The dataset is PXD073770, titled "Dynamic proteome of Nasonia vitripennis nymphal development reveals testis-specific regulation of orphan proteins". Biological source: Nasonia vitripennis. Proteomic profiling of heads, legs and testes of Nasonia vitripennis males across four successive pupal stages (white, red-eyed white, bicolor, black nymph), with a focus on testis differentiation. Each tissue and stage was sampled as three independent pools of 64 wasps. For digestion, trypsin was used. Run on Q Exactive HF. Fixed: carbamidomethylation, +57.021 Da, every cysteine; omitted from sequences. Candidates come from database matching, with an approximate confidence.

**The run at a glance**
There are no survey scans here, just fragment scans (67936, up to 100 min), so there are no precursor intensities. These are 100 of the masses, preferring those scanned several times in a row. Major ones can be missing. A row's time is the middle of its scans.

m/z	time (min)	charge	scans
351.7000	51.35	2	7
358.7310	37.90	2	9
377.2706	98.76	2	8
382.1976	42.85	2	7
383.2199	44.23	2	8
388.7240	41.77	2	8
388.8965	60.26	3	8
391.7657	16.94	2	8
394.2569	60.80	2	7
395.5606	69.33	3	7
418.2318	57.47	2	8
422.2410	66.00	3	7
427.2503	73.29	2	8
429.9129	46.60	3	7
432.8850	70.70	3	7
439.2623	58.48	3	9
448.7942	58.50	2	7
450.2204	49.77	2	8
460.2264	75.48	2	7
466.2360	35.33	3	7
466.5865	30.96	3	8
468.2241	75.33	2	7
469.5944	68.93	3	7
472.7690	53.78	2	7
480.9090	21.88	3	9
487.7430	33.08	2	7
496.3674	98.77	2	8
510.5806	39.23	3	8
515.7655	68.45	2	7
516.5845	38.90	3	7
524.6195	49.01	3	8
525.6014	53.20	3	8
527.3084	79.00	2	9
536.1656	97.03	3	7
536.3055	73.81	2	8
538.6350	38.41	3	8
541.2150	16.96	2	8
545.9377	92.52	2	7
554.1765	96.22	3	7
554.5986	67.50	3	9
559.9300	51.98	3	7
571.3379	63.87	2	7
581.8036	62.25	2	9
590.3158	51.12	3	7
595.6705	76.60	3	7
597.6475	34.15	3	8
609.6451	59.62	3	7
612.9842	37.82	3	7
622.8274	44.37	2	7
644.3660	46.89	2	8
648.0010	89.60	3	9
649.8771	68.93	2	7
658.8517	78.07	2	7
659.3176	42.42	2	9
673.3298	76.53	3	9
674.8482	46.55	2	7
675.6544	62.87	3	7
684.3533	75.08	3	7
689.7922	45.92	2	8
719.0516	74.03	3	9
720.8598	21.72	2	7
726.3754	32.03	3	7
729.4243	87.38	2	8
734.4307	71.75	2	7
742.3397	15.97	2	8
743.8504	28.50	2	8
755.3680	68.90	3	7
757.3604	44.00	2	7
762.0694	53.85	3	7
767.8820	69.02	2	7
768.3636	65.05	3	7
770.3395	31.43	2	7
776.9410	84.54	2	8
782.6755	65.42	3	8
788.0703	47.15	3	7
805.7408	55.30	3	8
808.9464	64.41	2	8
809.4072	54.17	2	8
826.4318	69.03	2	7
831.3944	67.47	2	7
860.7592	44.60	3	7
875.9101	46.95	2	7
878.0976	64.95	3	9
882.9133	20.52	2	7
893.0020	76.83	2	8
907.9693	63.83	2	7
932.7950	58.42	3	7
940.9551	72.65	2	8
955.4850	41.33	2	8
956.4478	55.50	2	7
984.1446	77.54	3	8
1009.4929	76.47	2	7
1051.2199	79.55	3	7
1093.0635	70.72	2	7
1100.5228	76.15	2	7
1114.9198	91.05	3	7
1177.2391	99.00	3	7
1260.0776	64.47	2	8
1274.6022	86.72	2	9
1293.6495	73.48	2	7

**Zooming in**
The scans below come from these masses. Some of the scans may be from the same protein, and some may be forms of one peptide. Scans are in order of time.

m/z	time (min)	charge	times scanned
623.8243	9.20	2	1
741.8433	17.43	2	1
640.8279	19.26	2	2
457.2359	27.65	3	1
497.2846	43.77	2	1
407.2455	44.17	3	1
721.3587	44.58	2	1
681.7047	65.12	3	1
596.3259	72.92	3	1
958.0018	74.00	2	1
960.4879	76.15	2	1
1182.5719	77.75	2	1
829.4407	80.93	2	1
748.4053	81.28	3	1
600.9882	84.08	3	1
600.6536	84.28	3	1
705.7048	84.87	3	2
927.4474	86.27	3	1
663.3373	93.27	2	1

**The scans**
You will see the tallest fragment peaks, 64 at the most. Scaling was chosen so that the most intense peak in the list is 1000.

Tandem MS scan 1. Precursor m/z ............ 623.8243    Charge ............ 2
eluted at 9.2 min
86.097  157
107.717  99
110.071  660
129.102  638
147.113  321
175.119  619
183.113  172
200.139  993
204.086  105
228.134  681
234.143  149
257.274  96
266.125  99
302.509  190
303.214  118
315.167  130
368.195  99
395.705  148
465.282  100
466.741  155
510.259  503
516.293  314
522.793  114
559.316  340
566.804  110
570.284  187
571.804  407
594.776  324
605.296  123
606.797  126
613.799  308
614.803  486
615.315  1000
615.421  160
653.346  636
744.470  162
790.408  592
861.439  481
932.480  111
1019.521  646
Top hit: NLSAAHHNVQR (99%)
Peaks accounted for:
prec-NH3++: 615.315
a(2): 200.139
b(2): 228.134
Imm-H: 110.071
y(9): 1019.521
y(5): 653.346
y(1): 175.119
y(6): 790.408
y(9)++: 510.259
y(7): 861.439
y(4): 516.293
Imm-L/I: 86.097
y(8)++: 466.741
y(6)++: 395.705
b(3): 315.167
y(8): 932.480
y(10)++: 566.804
b(4)-H2O: 368.195

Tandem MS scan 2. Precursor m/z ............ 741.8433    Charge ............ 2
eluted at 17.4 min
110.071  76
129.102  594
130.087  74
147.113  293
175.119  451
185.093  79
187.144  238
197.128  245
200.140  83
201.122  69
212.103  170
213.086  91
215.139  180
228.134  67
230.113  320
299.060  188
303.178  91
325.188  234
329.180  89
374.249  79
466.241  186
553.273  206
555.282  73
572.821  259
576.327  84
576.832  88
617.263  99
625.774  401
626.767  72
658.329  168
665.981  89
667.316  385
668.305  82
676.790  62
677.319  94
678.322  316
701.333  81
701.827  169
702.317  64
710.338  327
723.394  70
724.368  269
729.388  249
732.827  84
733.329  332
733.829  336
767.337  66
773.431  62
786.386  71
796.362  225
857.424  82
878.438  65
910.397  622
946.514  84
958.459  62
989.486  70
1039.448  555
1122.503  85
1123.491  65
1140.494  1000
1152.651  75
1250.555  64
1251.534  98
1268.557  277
Top hit: ITQTENENSYQR (99%)
Peaks accounted for:
y(9): 1140.494
y(7): 910.397
y(8): 1039.448
y(1): 175.119
y(10)-H2O++: 625.774
y(5): 667.316
prec-NH3++ M+1: 733.829
prec-NH3++: 733.329
int TQ: 230.113
y(10): 1268.557
b(2)-H2O: 197.128
a(2): 187.144
b(3)-H2O: 325.188
y(6): 796.362
y(4): 553.273
y(3): 466.241
b(2): 215.139
int TQ-H2O: 212.103
y(10)-NH3: 1251.534
y(2): 303.178
b(5)-H2O: 555.282
y(11)-NH3++: 676.790

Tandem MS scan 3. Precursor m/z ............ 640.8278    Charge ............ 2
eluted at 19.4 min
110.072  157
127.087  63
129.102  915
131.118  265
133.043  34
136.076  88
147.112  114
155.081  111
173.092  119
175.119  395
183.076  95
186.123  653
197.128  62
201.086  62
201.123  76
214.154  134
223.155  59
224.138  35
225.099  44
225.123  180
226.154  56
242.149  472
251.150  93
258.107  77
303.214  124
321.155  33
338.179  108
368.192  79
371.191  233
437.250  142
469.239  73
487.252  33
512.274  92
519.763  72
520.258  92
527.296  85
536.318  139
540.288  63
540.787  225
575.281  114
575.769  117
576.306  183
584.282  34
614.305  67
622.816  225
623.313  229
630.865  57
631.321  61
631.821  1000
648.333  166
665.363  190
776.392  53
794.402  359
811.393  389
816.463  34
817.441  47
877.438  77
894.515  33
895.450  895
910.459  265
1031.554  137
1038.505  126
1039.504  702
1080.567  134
Top hit: LQEVYSEEKR (98%)
Peaks accounted for:
prec-H2O++: 631.821
y(8): 1039.504
b(2): 242.149
y(1): 175.119
y(6): 811.393
y(7): 910.459
b(3): 371.191
b(2)-NH3: 225.123
y(5): 648.333
a(2): 214.154
y(2): 303.214
y(9)-NH3++: 575.769
y(9)-H2O++: 575.281
y(8)++: 520.258
Imm-Y: 136.076
b(2)-H2O: 224.138
y(9)++: 584.282
Probable co-eluting peptide: EAGKTEEVVYR (2+), giving b(2) 201.086, b(3) 258.107, y(2) 338.179, y(3) 437.250, b(5) 487.252, y(4) 536.318, y(5) 665.363, y(6) 794.402, y(7) 895.450, y(9) 1080.567

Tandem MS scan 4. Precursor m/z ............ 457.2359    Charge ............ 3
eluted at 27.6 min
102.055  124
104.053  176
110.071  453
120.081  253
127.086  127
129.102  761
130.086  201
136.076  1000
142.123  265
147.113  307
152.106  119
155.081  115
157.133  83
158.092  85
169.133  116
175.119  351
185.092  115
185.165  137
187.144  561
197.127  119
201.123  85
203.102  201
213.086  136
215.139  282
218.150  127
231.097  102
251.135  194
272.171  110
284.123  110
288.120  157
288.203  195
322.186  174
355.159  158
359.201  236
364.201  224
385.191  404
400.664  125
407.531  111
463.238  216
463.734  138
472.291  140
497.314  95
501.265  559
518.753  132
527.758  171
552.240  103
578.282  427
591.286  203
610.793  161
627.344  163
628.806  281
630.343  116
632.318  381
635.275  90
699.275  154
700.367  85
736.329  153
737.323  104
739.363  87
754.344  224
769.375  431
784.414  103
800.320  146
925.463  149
Top hit: LTTEGVHCISPR (99%)
Peaks accounted for:
a(2): 187.144
Imm-H: 110.071
y(6): 769.375
y(10)++: 578.282
y(6)++: 385.191
y(5): 632.318
y(1): 175.119
b(2): 215.139
y(11)++: 628.806
y(3): 359.201
y(8)++: 463.238
y(9)++: 527.758
int TEG: 288.120
y(8): 925.463
y(4): 472.291
y(9)-H2O++: 518.753
Imm-E: 102.055
b(2)-H2O: 197.127
y(2): 272.171
y(1)-NH3: 158.092

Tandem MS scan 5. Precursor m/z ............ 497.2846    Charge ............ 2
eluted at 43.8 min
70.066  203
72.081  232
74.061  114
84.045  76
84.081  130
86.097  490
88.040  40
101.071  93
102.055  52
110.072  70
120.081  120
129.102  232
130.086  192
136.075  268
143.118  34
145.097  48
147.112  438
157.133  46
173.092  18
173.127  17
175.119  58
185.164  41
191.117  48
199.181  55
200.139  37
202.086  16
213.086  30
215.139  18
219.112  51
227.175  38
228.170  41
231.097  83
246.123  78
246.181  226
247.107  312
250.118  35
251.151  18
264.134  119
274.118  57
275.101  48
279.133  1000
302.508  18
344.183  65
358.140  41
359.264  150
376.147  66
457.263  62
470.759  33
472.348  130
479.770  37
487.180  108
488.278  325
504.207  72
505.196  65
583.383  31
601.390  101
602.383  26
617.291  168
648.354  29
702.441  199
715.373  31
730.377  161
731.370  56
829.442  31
Top hit: QYTEILVK (99%)
Peaks accounted for:
Imm-L/I: 86.097
y(1): 147.112
prec-H2O++: 488.278
Imm-Y: 136.075
Imm-V: 72.081
y(1)-H2O: 129.102
y(2): 246.181
y(6): 702.441
y(1)-NH3: 130.086
b(5)-H2O: 617.291
b(6)-H2O: 730.377
y(3): 359.264
y(4): 472.348
Imm-K-NH3: 84.081
a(2): 264.134
Imm-T: 74.061
y(5): 601.390
a(1): 101.071
int TE: 231.097
Imm-E-H2O: 84.045
b(4)-H2O: 504.207
b(3)-NH3: 376.147
b(4)-NH3: 505.196
int TEI: 344.183
int TEIL: 457.263
b(2)-H2O: 274.118
int IL-CO: 199.181
Imm-E: 102.055
b(2)-NH3: 275.101
y(2)-H2O: 228.170
int IL: 227.175
y(5)-H2O: 583.383
b(7)-H2O: 829.442
int TE-H2O: 213.086

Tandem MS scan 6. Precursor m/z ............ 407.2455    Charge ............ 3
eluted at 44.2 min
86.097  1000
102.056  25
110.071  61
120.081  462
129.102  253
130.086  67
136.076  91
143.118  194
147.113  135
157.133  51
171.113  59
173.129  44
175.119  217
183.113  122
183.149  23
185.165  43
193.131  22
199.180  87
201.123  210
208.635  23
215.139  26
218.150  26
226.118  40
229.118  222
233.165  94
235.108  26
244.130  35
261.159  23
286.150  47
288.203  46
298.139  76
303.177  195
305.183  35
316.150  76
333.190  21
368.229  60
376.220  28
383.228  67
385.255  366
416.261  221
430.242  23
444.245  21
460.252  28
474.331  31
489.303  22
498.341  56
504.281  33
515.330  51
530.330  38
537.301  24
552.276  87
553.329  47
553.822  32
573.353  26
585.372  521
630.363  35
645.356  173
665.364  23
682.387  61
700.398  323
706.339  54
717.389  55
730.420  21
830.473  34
Top hit: LYRIPSIASAK as its M+1 isotope (90%)
Peaks accounted for:
Imm-L/I: 86.097
y(1)-H2O: 129.102
y(2)-NH3: 201.123
y(1): 147.113
Imm-Y: 136.076
y(1)-NH3: 130.086
y(10)++: 553.329
y(3): 305.183
y(4): 376.220
y(2): 218.150
y(5): 489.303
b(6): 730.420
Probable co-eluting peptide: HRPKDSIPLR (3+), giving y(1) 175.119, y(2) 288.203, y(3) 385.255, y(4) 498.341, y(5) 585.372, y(6) 700.398

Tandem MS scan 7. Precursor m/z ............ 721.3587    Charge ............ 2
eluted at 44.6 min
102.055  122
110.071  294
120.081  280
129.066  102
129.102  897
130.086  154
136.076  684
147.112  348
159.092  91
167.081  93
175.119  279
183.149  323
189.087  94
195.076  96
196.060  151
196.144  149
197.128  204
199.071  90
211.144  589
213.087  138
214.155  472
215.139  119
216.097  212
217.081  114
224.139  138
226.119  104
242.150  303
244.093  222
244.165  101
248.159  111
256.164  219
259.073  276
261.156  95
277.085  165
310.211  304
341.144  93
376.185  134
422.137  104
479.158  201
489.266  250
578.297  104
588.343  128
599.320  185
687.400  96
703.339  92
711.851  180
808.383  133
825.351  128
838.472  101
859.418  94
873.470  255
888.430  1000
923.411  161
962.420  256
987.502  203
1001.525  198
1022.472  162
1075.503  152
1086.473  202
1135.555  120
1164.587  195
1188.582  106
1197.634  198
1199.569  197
Top hit: not identified
Several fragments fit a peptide of similar m/z: QIIYDTEGM[+15.9949]LNK (2+), giving y(1) 147.112, b(2) 242.150, y(2) 261.156, y(5) 578.297, y(7) 808.383, y(8) 923.411, y(9) 1086.473, y(10) 1199.569

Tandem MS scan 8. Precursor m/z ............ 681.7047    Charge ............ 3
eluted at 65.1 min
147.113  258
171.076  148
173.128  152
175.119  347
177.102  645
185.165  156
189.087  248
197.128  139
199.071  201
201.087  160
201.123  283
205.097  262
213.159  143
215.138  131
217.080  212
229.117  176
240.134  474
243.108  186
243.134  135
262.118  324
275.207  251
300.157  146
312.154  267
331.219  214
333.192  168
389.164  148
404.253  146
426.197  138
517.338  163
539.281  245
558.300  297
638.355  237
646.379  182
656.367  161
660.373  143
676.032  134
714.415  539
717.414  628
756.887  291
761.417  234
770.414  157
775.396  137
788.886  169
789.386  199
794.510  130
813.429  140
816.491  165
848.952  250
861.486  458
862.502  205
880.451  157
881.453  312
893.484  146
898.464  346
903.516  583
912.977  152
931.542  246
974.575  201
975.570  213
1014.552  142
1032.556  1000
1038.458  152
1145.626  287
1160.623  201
Top hit: EKADIVNQIESVAEIEKK (99%)
Peaks accounted for:
y(9): 1032.556
y(6): 717.414
y(8): 903.516
b(2)-H2O: 240.134
b(8): 898.464
b(8)-NH3: 881.453
y(10): 1145.626
int DI-CO: 201.123
b(3)-NH3: 312.154
y(1): 147.113
y(2): 275.207
y(15)-H2O++: 848.952
int ES-CO: 189.087
b(5)-H2O: 539.281
b(6)-H2O: 638.355
int ES: 217.080
int ES-H2O: 199.071
int NQ: 243.108
y(5): 646.379
int DI: 229.117
y(7): 816.491
y(4): 517.338
b(6): 656.367
int AE: 201.087
b(8)-H2O: 880.451
b(7): 770.414
int IV-CO: 185.165
int ADI: 300.157
y(3): 404.253
y(16)++: 893.484
int IV: 213.159
y(9)-H2O: 1014.552
b(4)-H2O: 426.197
int IE: 243.134
prec-NH3+++: 676.032
int IE-CO: 215.138

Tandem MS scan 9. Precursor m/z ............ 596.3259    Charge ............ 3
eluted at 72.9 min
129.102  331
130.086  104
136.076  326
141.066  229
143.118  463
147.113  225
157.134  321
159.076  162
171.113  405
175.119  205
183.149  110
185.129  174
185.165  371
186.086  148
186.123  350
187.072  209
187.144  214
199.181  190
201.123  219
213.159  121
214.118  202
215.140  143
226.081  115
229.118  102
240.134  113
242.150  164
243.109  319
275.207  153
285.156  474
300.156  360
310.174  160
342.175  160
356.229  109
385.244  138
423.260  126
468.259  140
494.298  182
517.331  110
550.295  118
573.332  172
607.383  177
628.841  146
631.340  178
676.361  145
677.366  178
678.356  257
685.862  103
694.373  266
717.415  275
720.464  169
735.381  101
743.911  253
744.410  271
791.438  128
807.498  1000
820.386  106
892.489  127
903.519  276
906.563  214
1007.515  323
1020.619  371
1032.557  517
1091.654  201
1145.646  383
Top hit: ADIVNQIESVAEIEKK as its M+1 isotope (99%)
Peaks accounted for:
y(9): 1032.557
y(10): 1145.646
b(3): 300.156
y(1)-H2O: 129.102
y(8): 903.519
y(6): 717.415
y(13)++ M+1: 744.410
y(12)++: 694.373
y(13)++: 743.911
y(1): 147.113
b(2): 187.072
y(10)++: 573.332
a(2): 159.076
int VNQ: 342.175
y(2): 275.207
y(11)-NH3++: 628.841
y(14)-H2O++: 791.438
y(4): 517.331
y(1)-NH3: 130.086
y(12)-NH3++: 685.862

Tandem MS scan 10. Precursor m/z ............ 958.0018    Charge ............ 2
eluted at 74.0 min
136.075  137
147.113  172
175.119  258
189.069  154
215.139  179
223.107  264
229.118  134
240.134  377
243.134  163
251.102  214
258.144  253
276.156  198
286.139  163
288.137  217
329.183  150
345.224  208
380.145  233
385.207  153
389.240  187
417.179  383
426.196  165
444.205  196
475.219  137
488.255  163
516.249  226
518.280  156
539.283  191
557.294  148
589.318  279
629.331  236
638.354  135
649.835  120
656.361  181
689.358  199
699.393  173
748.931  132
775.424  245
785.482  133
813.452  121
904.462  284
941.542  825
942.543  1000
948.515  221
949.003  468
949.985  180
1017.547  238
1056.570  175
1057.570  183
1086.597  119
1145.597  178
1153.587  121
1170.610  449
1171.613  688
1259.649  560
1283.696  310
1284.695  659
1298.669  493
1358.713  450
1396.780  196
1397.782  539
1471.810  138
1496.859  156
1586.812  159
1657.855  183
Against scan 8, the neutral mass is about 128.10 Da lighter. The peaks in common include that scan's b(6) and y(1). Moved by the same mass: that scan's y(3) to 276.156 (y(2) here), y(4) to 389.240 (y(3) here), y(5) to 518.280 (y(4) here), y(6) to 589.318 (y(5) here), y(8) to 775.424 (y(7) here).
Top hit: EKADIVNQIESVAEIEK (99%)
Peaks accounted for:
y(11): 1259.649
prec-H2O++: 949.003
y(12): 1358.713
b(2)-H2O: 240.134
y(8): 904.462
y(5): 589.318
b(2): 258.144
y(7): 775.424
y(9): 1017.547
y(2): 276.156
b(4): 444.205
b(5)-H2O: 539.283
y(3): 389.240
y(15): 1657.855
b(6): 656.361
y(10): 1145.597
y(1): 147.113
b(4)-H2O: 426.196
y(14): 1586.812
y(4): 518.280
b(3): 329.183
b(5): 557.294
y(13): 1471.810
b(6)-H2O: 638.354

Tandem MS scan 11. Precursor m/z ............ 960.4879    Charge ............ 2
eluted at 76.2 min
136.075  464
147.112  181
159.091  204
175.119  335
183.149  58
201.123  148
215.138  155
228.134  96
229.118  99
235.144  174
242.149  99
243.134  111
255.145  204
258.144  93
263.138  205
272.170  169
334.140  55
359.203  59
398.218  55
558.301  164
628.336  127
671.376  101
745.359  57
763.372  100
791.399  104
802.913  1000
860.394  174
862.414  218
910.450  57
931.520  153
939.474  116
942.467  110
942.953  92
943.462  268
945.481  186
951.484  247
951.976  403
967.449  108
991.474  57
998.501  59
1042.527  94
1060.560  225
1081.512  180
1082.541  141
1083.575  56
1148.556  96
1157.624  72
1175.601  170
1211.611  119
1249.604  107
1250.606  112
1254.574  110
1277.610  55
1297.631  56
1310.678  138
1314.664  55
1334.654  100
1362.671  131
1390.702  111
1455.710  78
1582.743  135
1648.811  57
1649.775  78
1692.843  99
Top hit: SLDSWRDEFLIQASPR (99%)
Peaks accounted for:
y(13)++: 802.913
prec-NH3++: 951.976
y(1): 175.119
prec-H2O++: 951.484
y(9): 1060.560
y(2)-NH3: 255.145
Imm-W: 159.091
b(7): 860.394
y(10): 1175.601
y(2): 272.170
y(5): 558.301
y(8): 931.520
b(2): 201.123
b(11): 1362.671
b(10) M+1: 1250.606
b(10): 1249.604
y(6): 671.376
int IQ: 242.149
int LD: 229.118
y(3): 359.203
b(14): 1648.811
b(6): 745.359
y(11)-NH3: 1314.664

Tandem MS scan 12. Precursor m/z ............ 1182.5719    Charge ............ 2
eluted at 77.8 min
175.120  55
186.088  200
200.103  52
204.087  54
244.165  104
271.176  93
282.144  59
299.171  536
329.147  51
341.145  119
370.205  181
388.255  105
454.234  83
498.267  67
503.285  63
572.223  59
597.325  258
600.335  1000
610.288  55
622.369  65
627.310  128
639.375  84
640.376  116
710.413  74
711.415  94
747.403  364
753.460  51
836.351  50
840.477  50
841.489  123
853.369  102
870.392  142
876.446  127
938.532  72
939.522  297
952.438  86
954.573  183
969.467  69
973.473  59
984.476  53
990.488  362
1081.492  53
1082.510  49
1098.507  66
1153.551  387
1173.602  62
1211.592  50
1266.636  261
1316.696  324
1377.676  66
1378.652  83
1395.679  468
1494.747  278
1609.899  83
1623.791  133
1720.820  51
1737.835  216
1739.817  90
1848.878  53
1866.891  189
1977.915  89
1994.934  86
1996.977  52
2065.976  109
Top hit: NALAQENEVELYNEFPDQIK (99%)
Peaks accounted for:
y(5): 600.335
b(3): 299.171
y(11): 1395.679
y(9): 1153.551
y(6): 747.403
y(8): 990.488
y(12): 1494.747
y(10): 1266.636
y(14): 1737.835
b(2): 186.088
y(15): 1866.891
b(4): 370.205
b(8): 870.392
y(13): 1623.791
b(6): 627.310
y(7): 876.446
int PDQ: 341.145
y(17): 2065.976
y(3): 388.255
b(8)-NH3: 853.369
a(3): 271.176
y(16)-NH3: 1977.915
y(16): 1994.934
b(9)-NH3: 952.438
y(11)-NH3: 1378.652
b(9): 969.467
b(5): 498.267
b(10): 1098.507
y(11)-H2O: 1377.676
y(4): 503.285
b(3)-NH3: 282.144
b(6)-NH3: 610.288
y(15)-H2O: 1848.878
int AQ: 200.103
y(14)-NH3: 1720.820
int AQE: 329.147
b(11): 1211.592

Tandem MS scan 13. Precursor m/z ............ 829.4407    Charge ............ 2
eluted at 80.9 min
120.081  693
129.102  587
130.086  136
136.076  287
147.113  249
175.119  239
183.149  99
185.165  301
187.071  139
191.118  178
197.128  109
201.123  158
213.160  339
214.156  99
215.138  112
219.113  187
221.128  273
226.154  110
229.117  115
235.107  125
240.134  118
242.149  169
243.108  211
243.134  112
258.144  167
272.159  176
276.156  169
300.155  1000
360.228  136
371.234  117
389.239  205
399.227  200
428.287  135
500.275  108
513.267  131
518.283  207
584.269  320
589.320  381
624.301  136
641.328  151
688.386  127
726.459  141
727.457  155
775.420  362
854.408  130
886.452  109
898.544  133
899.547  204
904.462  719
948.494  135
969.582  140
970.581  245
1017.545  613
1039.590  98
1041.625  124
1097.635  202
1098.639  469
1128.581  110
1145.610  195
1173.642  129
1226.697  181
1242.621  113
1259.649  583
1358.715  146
Relative to scan 10, this peptide measures about 257.12 Da lighter. Shared peaks include scan 10's y(4), y(5), y(7), y(8), y(9), y(10), y(11) and y(12).
Top hit: ADIVNQIESVAEIEK (90%)
Peaks accounted for:
b(3): 300.155
y(8): 904.462
y(9): 1017.545
y(1)-H2O: 129.102
y(11): 1259.649
y(5): 589.320
y(7): 775.420
int IV: 213.160
int IV-CO: 185.165
y(1): 147.113
int NQ: 243.108
y(4): 518.283
y(3): 389.239
b(4): 399.227
y(10): 1145.610
a(3): 272.159
int QI: 242.149
y(2): 276.156
y(2)-H2O: 258.144
int DI-CO: 201.123
b(6): 641.328
y(12): 1358.715
b(2): 187.071
y(1)-NH3: 130.086
b(6)-NH3: 624.301
b(5): 513.267
y(6): 688.386
y(3)-H2O: 371.234
int DI: 229.117
y(11)-NH3: 1242.621
int IE: 243.134
int IE-CO: 215.138
y(10)-NH3: 1128.581
y(8)-H2O: 886.452
y(4)-H2O: 500.275
int QI-CO: 214.156

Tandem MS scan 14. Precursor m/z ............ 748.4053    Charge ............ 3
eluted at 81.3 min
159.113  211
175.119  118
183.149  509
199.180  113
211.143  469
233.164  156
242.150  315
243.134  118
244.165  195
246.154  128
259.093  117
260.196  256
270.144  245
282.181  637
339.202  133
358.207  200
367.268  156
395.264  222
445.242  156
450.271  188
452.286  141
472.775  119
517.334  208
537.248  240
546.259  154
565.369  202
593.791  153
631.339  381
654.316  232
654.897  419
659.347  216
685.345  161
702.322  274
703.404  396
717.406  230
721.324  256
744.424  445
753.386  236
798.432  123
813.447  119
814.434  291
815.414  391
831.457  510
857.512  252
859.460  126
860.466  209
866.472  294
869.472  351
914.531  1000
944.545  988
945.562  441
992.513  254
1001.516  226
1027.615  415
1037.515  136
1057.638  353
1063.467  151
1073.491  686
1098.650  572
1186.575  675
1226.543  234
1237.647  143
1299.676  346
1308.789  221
Top hit: KIDCGQIEELILQADKELK (99%)
Peaks accounted for:
y(8): 944.545
b(9): 1073.491
b(10): 1186.575
y(7): 831.457
y(6): 703.404
b(7): 815.414
y(9): 1057.638
b(11): 1299.676
y(7)-NH3: 814.434
b(6): 702.322
y(2): 260.196
b(17)++: 992.513
b(9)++: 537.248
y(17)++: 1001.516
y(4): 517.334
b(10)++: 593.791
b(3)-H2O: 339.202
y(7)-H2O: 813.447
y(8)++: 472.775
Probable co-eluting peptide: SVPLALGLISVSNPK (2+), giving y(2) 244.165, y(3) 358.207, y(4) 445.242, y(6) 631.339, y(7) 744.424, y(8) 857.512, y(9) 914.531, y(10) 1027.615, y(11) 1098.650, y(13) 1308.789

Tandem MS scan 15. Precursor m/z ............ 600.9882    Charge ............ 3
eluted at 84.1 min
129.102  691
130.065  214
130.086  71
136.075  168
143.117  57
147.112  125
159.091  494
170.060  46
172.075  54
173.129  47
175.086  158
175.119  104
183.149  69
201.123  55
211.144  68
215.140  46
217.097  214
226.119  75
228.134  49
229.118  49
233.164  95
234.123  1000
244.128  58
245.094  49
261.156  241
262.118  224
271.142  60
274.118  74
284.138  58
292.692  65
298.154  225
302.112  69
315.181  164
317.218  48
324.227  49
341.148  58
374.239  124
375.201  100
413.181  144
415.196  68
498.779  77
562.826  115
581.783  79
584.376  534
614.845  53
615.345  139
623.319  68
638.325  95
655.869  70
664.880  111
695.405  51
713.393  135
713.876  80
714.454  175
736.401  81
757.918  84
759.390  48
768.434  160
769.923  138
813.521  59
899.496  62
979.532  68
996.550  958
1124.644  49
Top hit: NFLDWKPWEPLLNK as its M+1 isotope (99%)
Peaks accounted for:
a(2): 234.123
y(8): 996.550
y(1)-H2O: 129.102
y(5): 584.376
Imm-W: 159.091
y(2): 261.156
b(2): 262.118
int WK: 315.181
int PWE: 413.181
y(12)++: 769.923
y(1): 147.112
y(3): 374.239
y(9)++: 562.826
b(3): 375.201
int PWEPLL: 736.401
y(8)++: 498.779
int DW-CO: 274.118
y(1)-NH3: 130.086
y(10)++: 655.869
int DW: 302.112
int PL-CO: 183.149
int PL: 211.144
int LDW: 415.196
y(8)-NH3: 979.532
int PWEPL: 623.319
y(5)++: 292.692
y(7): 899.496
int PW: 284.138
y(2)-NH3: 244.128
int LD-CO: 201.123
y(6)-H2O: 695.405
b(2)-NH3: 245.094
int PLL: 324.227
int LD: 229.118
y(9): 1124.644
int LN: 228.134

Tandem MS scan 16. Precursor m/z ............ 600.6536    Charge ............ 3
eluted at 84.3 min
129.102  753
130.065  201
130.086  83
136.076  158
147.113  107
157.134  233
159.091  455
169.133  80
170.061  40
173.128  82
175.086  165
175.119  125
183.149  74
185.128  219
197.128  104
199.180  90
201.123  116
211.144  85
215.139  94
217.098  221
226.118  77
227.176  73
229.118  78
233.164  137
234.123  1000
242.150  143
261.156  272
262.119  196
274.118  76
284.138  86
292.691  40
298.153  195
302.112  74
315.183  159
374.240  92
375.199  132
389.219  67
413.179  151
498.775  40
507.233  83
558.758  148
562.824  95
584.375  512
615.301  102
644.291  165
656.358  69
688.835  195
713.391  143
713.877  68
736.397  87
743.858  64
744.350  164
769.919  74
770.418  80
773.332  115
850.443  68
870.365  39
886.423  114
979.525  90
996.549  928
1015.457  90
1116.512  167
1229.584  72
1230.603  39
Top hit: NFLDWKPWEPLLNK (99%)
Peaks accounted for:
a(2): 234.123
y(8): 996.549
y(1)-H2O: 129.102
y(5): 584.375
Imm-W: 159.091
y(2): 261.156
b(2): 262.119
int WK: 315.183
int PWE: 413.179
b(3): 375.199
int LD-CO: 201.123
y(1): 147.113
y(9)++: 562.824
y(3): 374.240
int LL-CO: 199.180
y(8)-NH3: 979.525
int PWEPLL: 736.397
int PW: 284.138
int PL: 211.144
y(1)-NH3: 130.086
y(12)++ M+1: 770.418
int LD: 229.118
int DW-CO: 274.118
y(12)++: 769.919
int DW: 302.112
int PL-CO: 183.149
int LL: 227.176
y(5)++: 292.691
y(8)++: 498.775

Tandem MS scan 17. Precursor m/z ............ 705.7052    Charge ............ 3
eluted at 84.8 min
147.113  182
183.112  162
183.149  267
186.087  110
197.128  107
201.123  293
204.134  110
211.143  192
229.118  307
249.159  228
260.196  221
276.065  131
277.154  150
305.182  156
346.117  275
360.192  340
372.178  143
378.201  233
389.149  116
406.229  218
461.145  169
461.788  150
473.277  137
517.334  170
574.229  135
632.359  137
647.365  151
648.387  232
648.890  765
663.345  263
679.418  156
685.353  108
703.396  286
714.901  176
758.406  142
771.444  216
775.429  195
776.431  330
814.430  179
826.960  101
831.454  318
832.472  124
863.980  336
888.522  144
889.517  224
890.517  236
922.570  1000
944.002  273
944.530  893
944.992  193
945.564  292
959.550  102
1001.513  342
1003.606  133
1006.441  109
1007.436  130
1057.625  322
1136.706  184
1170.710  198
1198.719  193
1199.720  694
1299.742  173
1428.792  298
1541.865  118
Relative to scan 14, this peptide measures about 128.10 Da lighter. The peaks in common include that scan's y(2), y(4), y(6), y(7), y(8), y(9) and y(17)++. Shifted by that mass: scan 14's b(6) to 574.229 (b(5) here).
Top hit: IDCGQIEELILQADKELK (99%)
Peaks accounted for:
y(8): 944.530
y(17)++: 1001.513
y(15)++: 863.980
y(9): 1057.625
y(7): 831.454
b(2): 229.118
y(12): 1428.792
a(2): 201.123
y(6): 703.396
int CGQ: 346.117
y(16)++: 944.002
y(2): 260.196
y(13)++: 771.444
y(10): 1170.710
y(1): 147.113
y(7)-NH3: 814.430
y(12)++: 714.901
y(11): 1299.742
y(4): 517.334
int DCGQ: 461.145
int IEE: 372.178
y(5): 632.359
b(5): 574.229
y(13): 1541.865
b(3): 389.149
y(14)-NH3++: 826.960
Probable co-eluting peptide: LPPVLILGPFGTGK (2+), giving y(2) 204.134, b(2) 211.143, y(3) 305.182, y(7) 663.345, y(8) 776.431, y(9) 889.517, y(12) 1198.719

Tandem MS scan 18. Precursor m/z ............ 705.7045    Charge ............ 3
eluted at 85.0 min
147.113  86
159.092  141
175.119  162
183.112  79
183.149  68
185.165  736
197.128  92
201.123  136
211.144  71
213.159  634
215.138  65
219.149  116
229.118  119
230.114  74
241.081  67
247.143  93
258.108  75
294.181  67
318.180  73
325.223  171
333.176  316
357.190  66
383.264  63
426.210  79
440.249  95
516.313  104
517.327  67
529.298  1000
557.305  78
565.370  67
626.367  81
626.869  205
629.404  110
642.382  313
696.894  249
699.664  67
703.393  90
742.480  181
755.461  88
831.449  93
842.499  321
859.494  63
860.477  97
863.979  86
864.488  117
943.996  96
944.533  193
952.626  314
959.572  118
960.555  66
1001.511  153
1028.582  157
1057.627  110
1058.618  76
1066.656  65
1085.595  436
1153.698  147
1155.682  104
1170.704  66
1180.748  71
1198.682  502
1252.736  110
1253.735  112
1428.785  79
Same precursor as scan 17 and at about the same time. Recurring here: that scan's y(7), y(8), y(9), y(10), y(12), y(15)++, y(16)++ and y(17)++.
Top hit: IDCGQIEELILQADKELK (90%)
Peaks accounted for:
y(8): 944.533
y(17)++: 1001.511
y(10)-NH3: 1153.698
a(2): 201.123
b(2): 229.118
y(15)++ M+1: 864.488
y(9): 1057.627
y(16)++: 943.996
y(7): 831.449
y(6): 703.393
y(1): 147.113
y(15)++: 863.979
y(12): 1428.785
y(4): 517.327
y(10): 1170.704

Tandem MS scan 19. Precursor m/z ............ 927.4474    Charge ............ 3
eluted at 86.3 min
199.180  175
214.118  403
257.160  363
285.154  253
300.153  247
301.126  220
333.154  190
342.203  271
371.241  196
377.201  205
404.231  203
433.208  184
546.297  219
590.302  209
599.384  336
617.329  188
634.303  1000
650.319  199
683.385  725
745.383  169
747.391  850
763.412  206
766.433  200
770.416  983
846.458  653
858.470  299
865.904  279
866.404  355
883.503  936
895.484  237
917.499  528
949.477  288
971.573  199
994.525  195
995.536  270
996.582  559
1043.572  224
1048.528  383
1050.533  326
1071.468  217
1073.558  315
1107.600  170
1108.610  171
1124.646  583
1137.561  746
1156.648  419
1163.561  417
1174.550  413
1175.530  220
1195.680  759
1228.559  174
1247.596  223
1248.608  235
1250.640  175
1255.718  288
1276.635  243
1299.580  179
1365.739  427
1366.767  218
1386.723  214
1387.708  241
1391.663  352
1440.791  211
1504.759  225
Top hit: VGGAFGGEDAHYLLDLDMAVLGAETEK as its M+2 isotope (90%)
Peaks accounted for:
y(6): 634.303
y(7): 747.391
y(8): 846.458
y(9): 917.499
y(11): 1163.561
b(3): 214.118
y(10): 1048.528
a(4): 257.160
b(17)++ M+1: 866.404
y(13): 1391.663
b(17)++: 865.904
int LLD: 342.203
b(4): 285.154
y(12): 1276.635
y(14): 1504.759
y(23)++: 1247.596
y(3): 377.201
int GGAF: 333.154

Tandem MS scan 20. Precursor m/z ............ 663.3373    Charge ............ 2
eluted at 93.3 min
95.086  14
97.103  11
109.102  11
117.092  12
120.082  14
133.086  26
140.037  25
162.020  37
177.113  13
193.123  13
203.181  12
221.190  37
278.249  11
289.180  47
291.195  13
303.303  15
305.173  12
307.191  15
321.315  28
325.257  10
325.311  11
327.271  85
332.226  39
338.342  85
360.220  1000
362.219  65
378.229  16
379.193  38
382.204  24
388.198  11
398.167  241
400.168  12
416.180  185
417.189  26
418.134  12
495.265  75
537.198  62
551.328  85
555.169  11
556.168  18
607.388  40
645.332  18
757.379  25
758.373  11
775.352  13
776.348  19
Top hit: no confident match

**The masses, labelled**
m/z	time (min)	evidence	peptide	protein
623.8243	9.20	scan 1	NLSAAHHNVQR	Acylamino-acid-releasing enzyme (A0A7M7GLZ3)
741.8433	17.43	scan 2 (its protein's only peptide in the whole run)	ITQTENENSYQR	F-box domain-containing protein (A0A7M7HB88) (rests on one peptide)
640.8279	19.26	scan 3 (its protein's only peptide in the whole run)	LQEVYSEEKR	Uncharacterized protein (A0A7M7J7H0) (rests on one peptide)
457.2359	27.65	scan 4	LTTEGVHCISPR	Acylamino-acid-releasing enzyme (A0A7M7GLZ3)
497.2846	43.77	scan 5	QYTEILVK	NADH dehydrogenase [ubiquinone] 1 alpha subcomplex subunit 5 (A0A7M6W8F8)
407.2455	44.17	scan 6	LYRIPSIASAK as its M+1 isotope	Acylamino-acid-releasing enzyme (A0A7M7GLZ3)
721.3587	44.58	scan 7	unknown	-
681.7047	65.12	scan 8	EKADIVNQIESVAEIEKK	NADH dehydrogenase [ubiquinone] 1 alpha subcomplex subunit 5 (A0A7M6W8F8)
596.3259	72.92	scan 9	ADIVNQIESVAEIEKK as its M+1 isotope	NADH dehydrogenase [ubiquinone] 1 alpha subcomplex subunit 5 (A0A7M6W8F8)
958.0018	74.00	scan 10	EKADIVNQIESVAEIEK	NADH dehydrogenase [ubiquinone] 1 alpha subcomplex subunit 5 (A0A7M6W8F8)
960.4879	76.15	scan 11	SLDSWRDEFLIQASPR	Rab7 (K7IQZ8)
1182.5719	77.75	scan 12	NALAQENEVELYNEFPDQIK	Rab7 (K7IQZ8)
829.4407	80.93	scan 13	ADIVNQIESVAEIEK	NADH dehydrogenase [ubiquinone] 1 alpha subcomplex subunit 5 (A0A7M6W8F8)
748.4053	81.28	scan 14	KIDCGQIEELILQADKELK	NADH dehydrogenase [ubiquinone] 1 alpha subcomplex subunit 5 (A0A7M6W8F8)
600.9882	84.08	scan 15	NFLDWKPWEPLLNK as its M+1 isotope	NADH dehydrogenase [ubiquinone] 1 alpha subcomplex subunit 5 (A0A7M6W8F8)
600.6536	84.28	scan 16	NFLDWKPWEPLLNK	NADH dehydrogenase [ubiquinone] 1 alpha subcomplex subunit 5 (A0A7M6W8F8)
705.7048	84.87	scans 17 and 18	IDCGQIEELILQADKELK	NADH dehydrogenase [ubiquinone] 1 alpha subcomplex subunit 5 (A0A7M6W8F8)
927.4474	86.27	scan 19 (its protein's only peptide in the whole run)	VGGAFGGEDAHYLLDLDMAVLGAETEK as its M+2 isotope	Uncharacterized protein (A0A7M7J7H0) (rests on one peptide)
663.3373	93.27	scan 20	unknown	-

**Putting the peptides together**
- Scans 1, 4 and 6: 3 peptides of Acylamino-acid-releasing enzyme (100677815, A0A7M7GLZ3). These scans cover residues 16-26, 267-278 and 292-302 of its 710 residues.
- Scans 3 and 19: 2 peptides of Uncharacterized protein (100123970, A0A7M7J7H0). These scans cover residues 27-36 and 126-152 of its 215 residues.
- Scans 5, 8, 9, 10, 13, 14, 15, 16, 17 and 18: 8 peptides of NADH dehydrogenase [ubiquinone] 1 alpha subcomplex subunit 5 (A0A7M6W8F8). These scans cover residues 46-89 and 93-106 of its 118 residues.
- Scans 11 and 12: 2 peptides of Rab7 (100114458, K7IQZ8). These scans cover residues 98-113 and 172-191 of its 207 residues.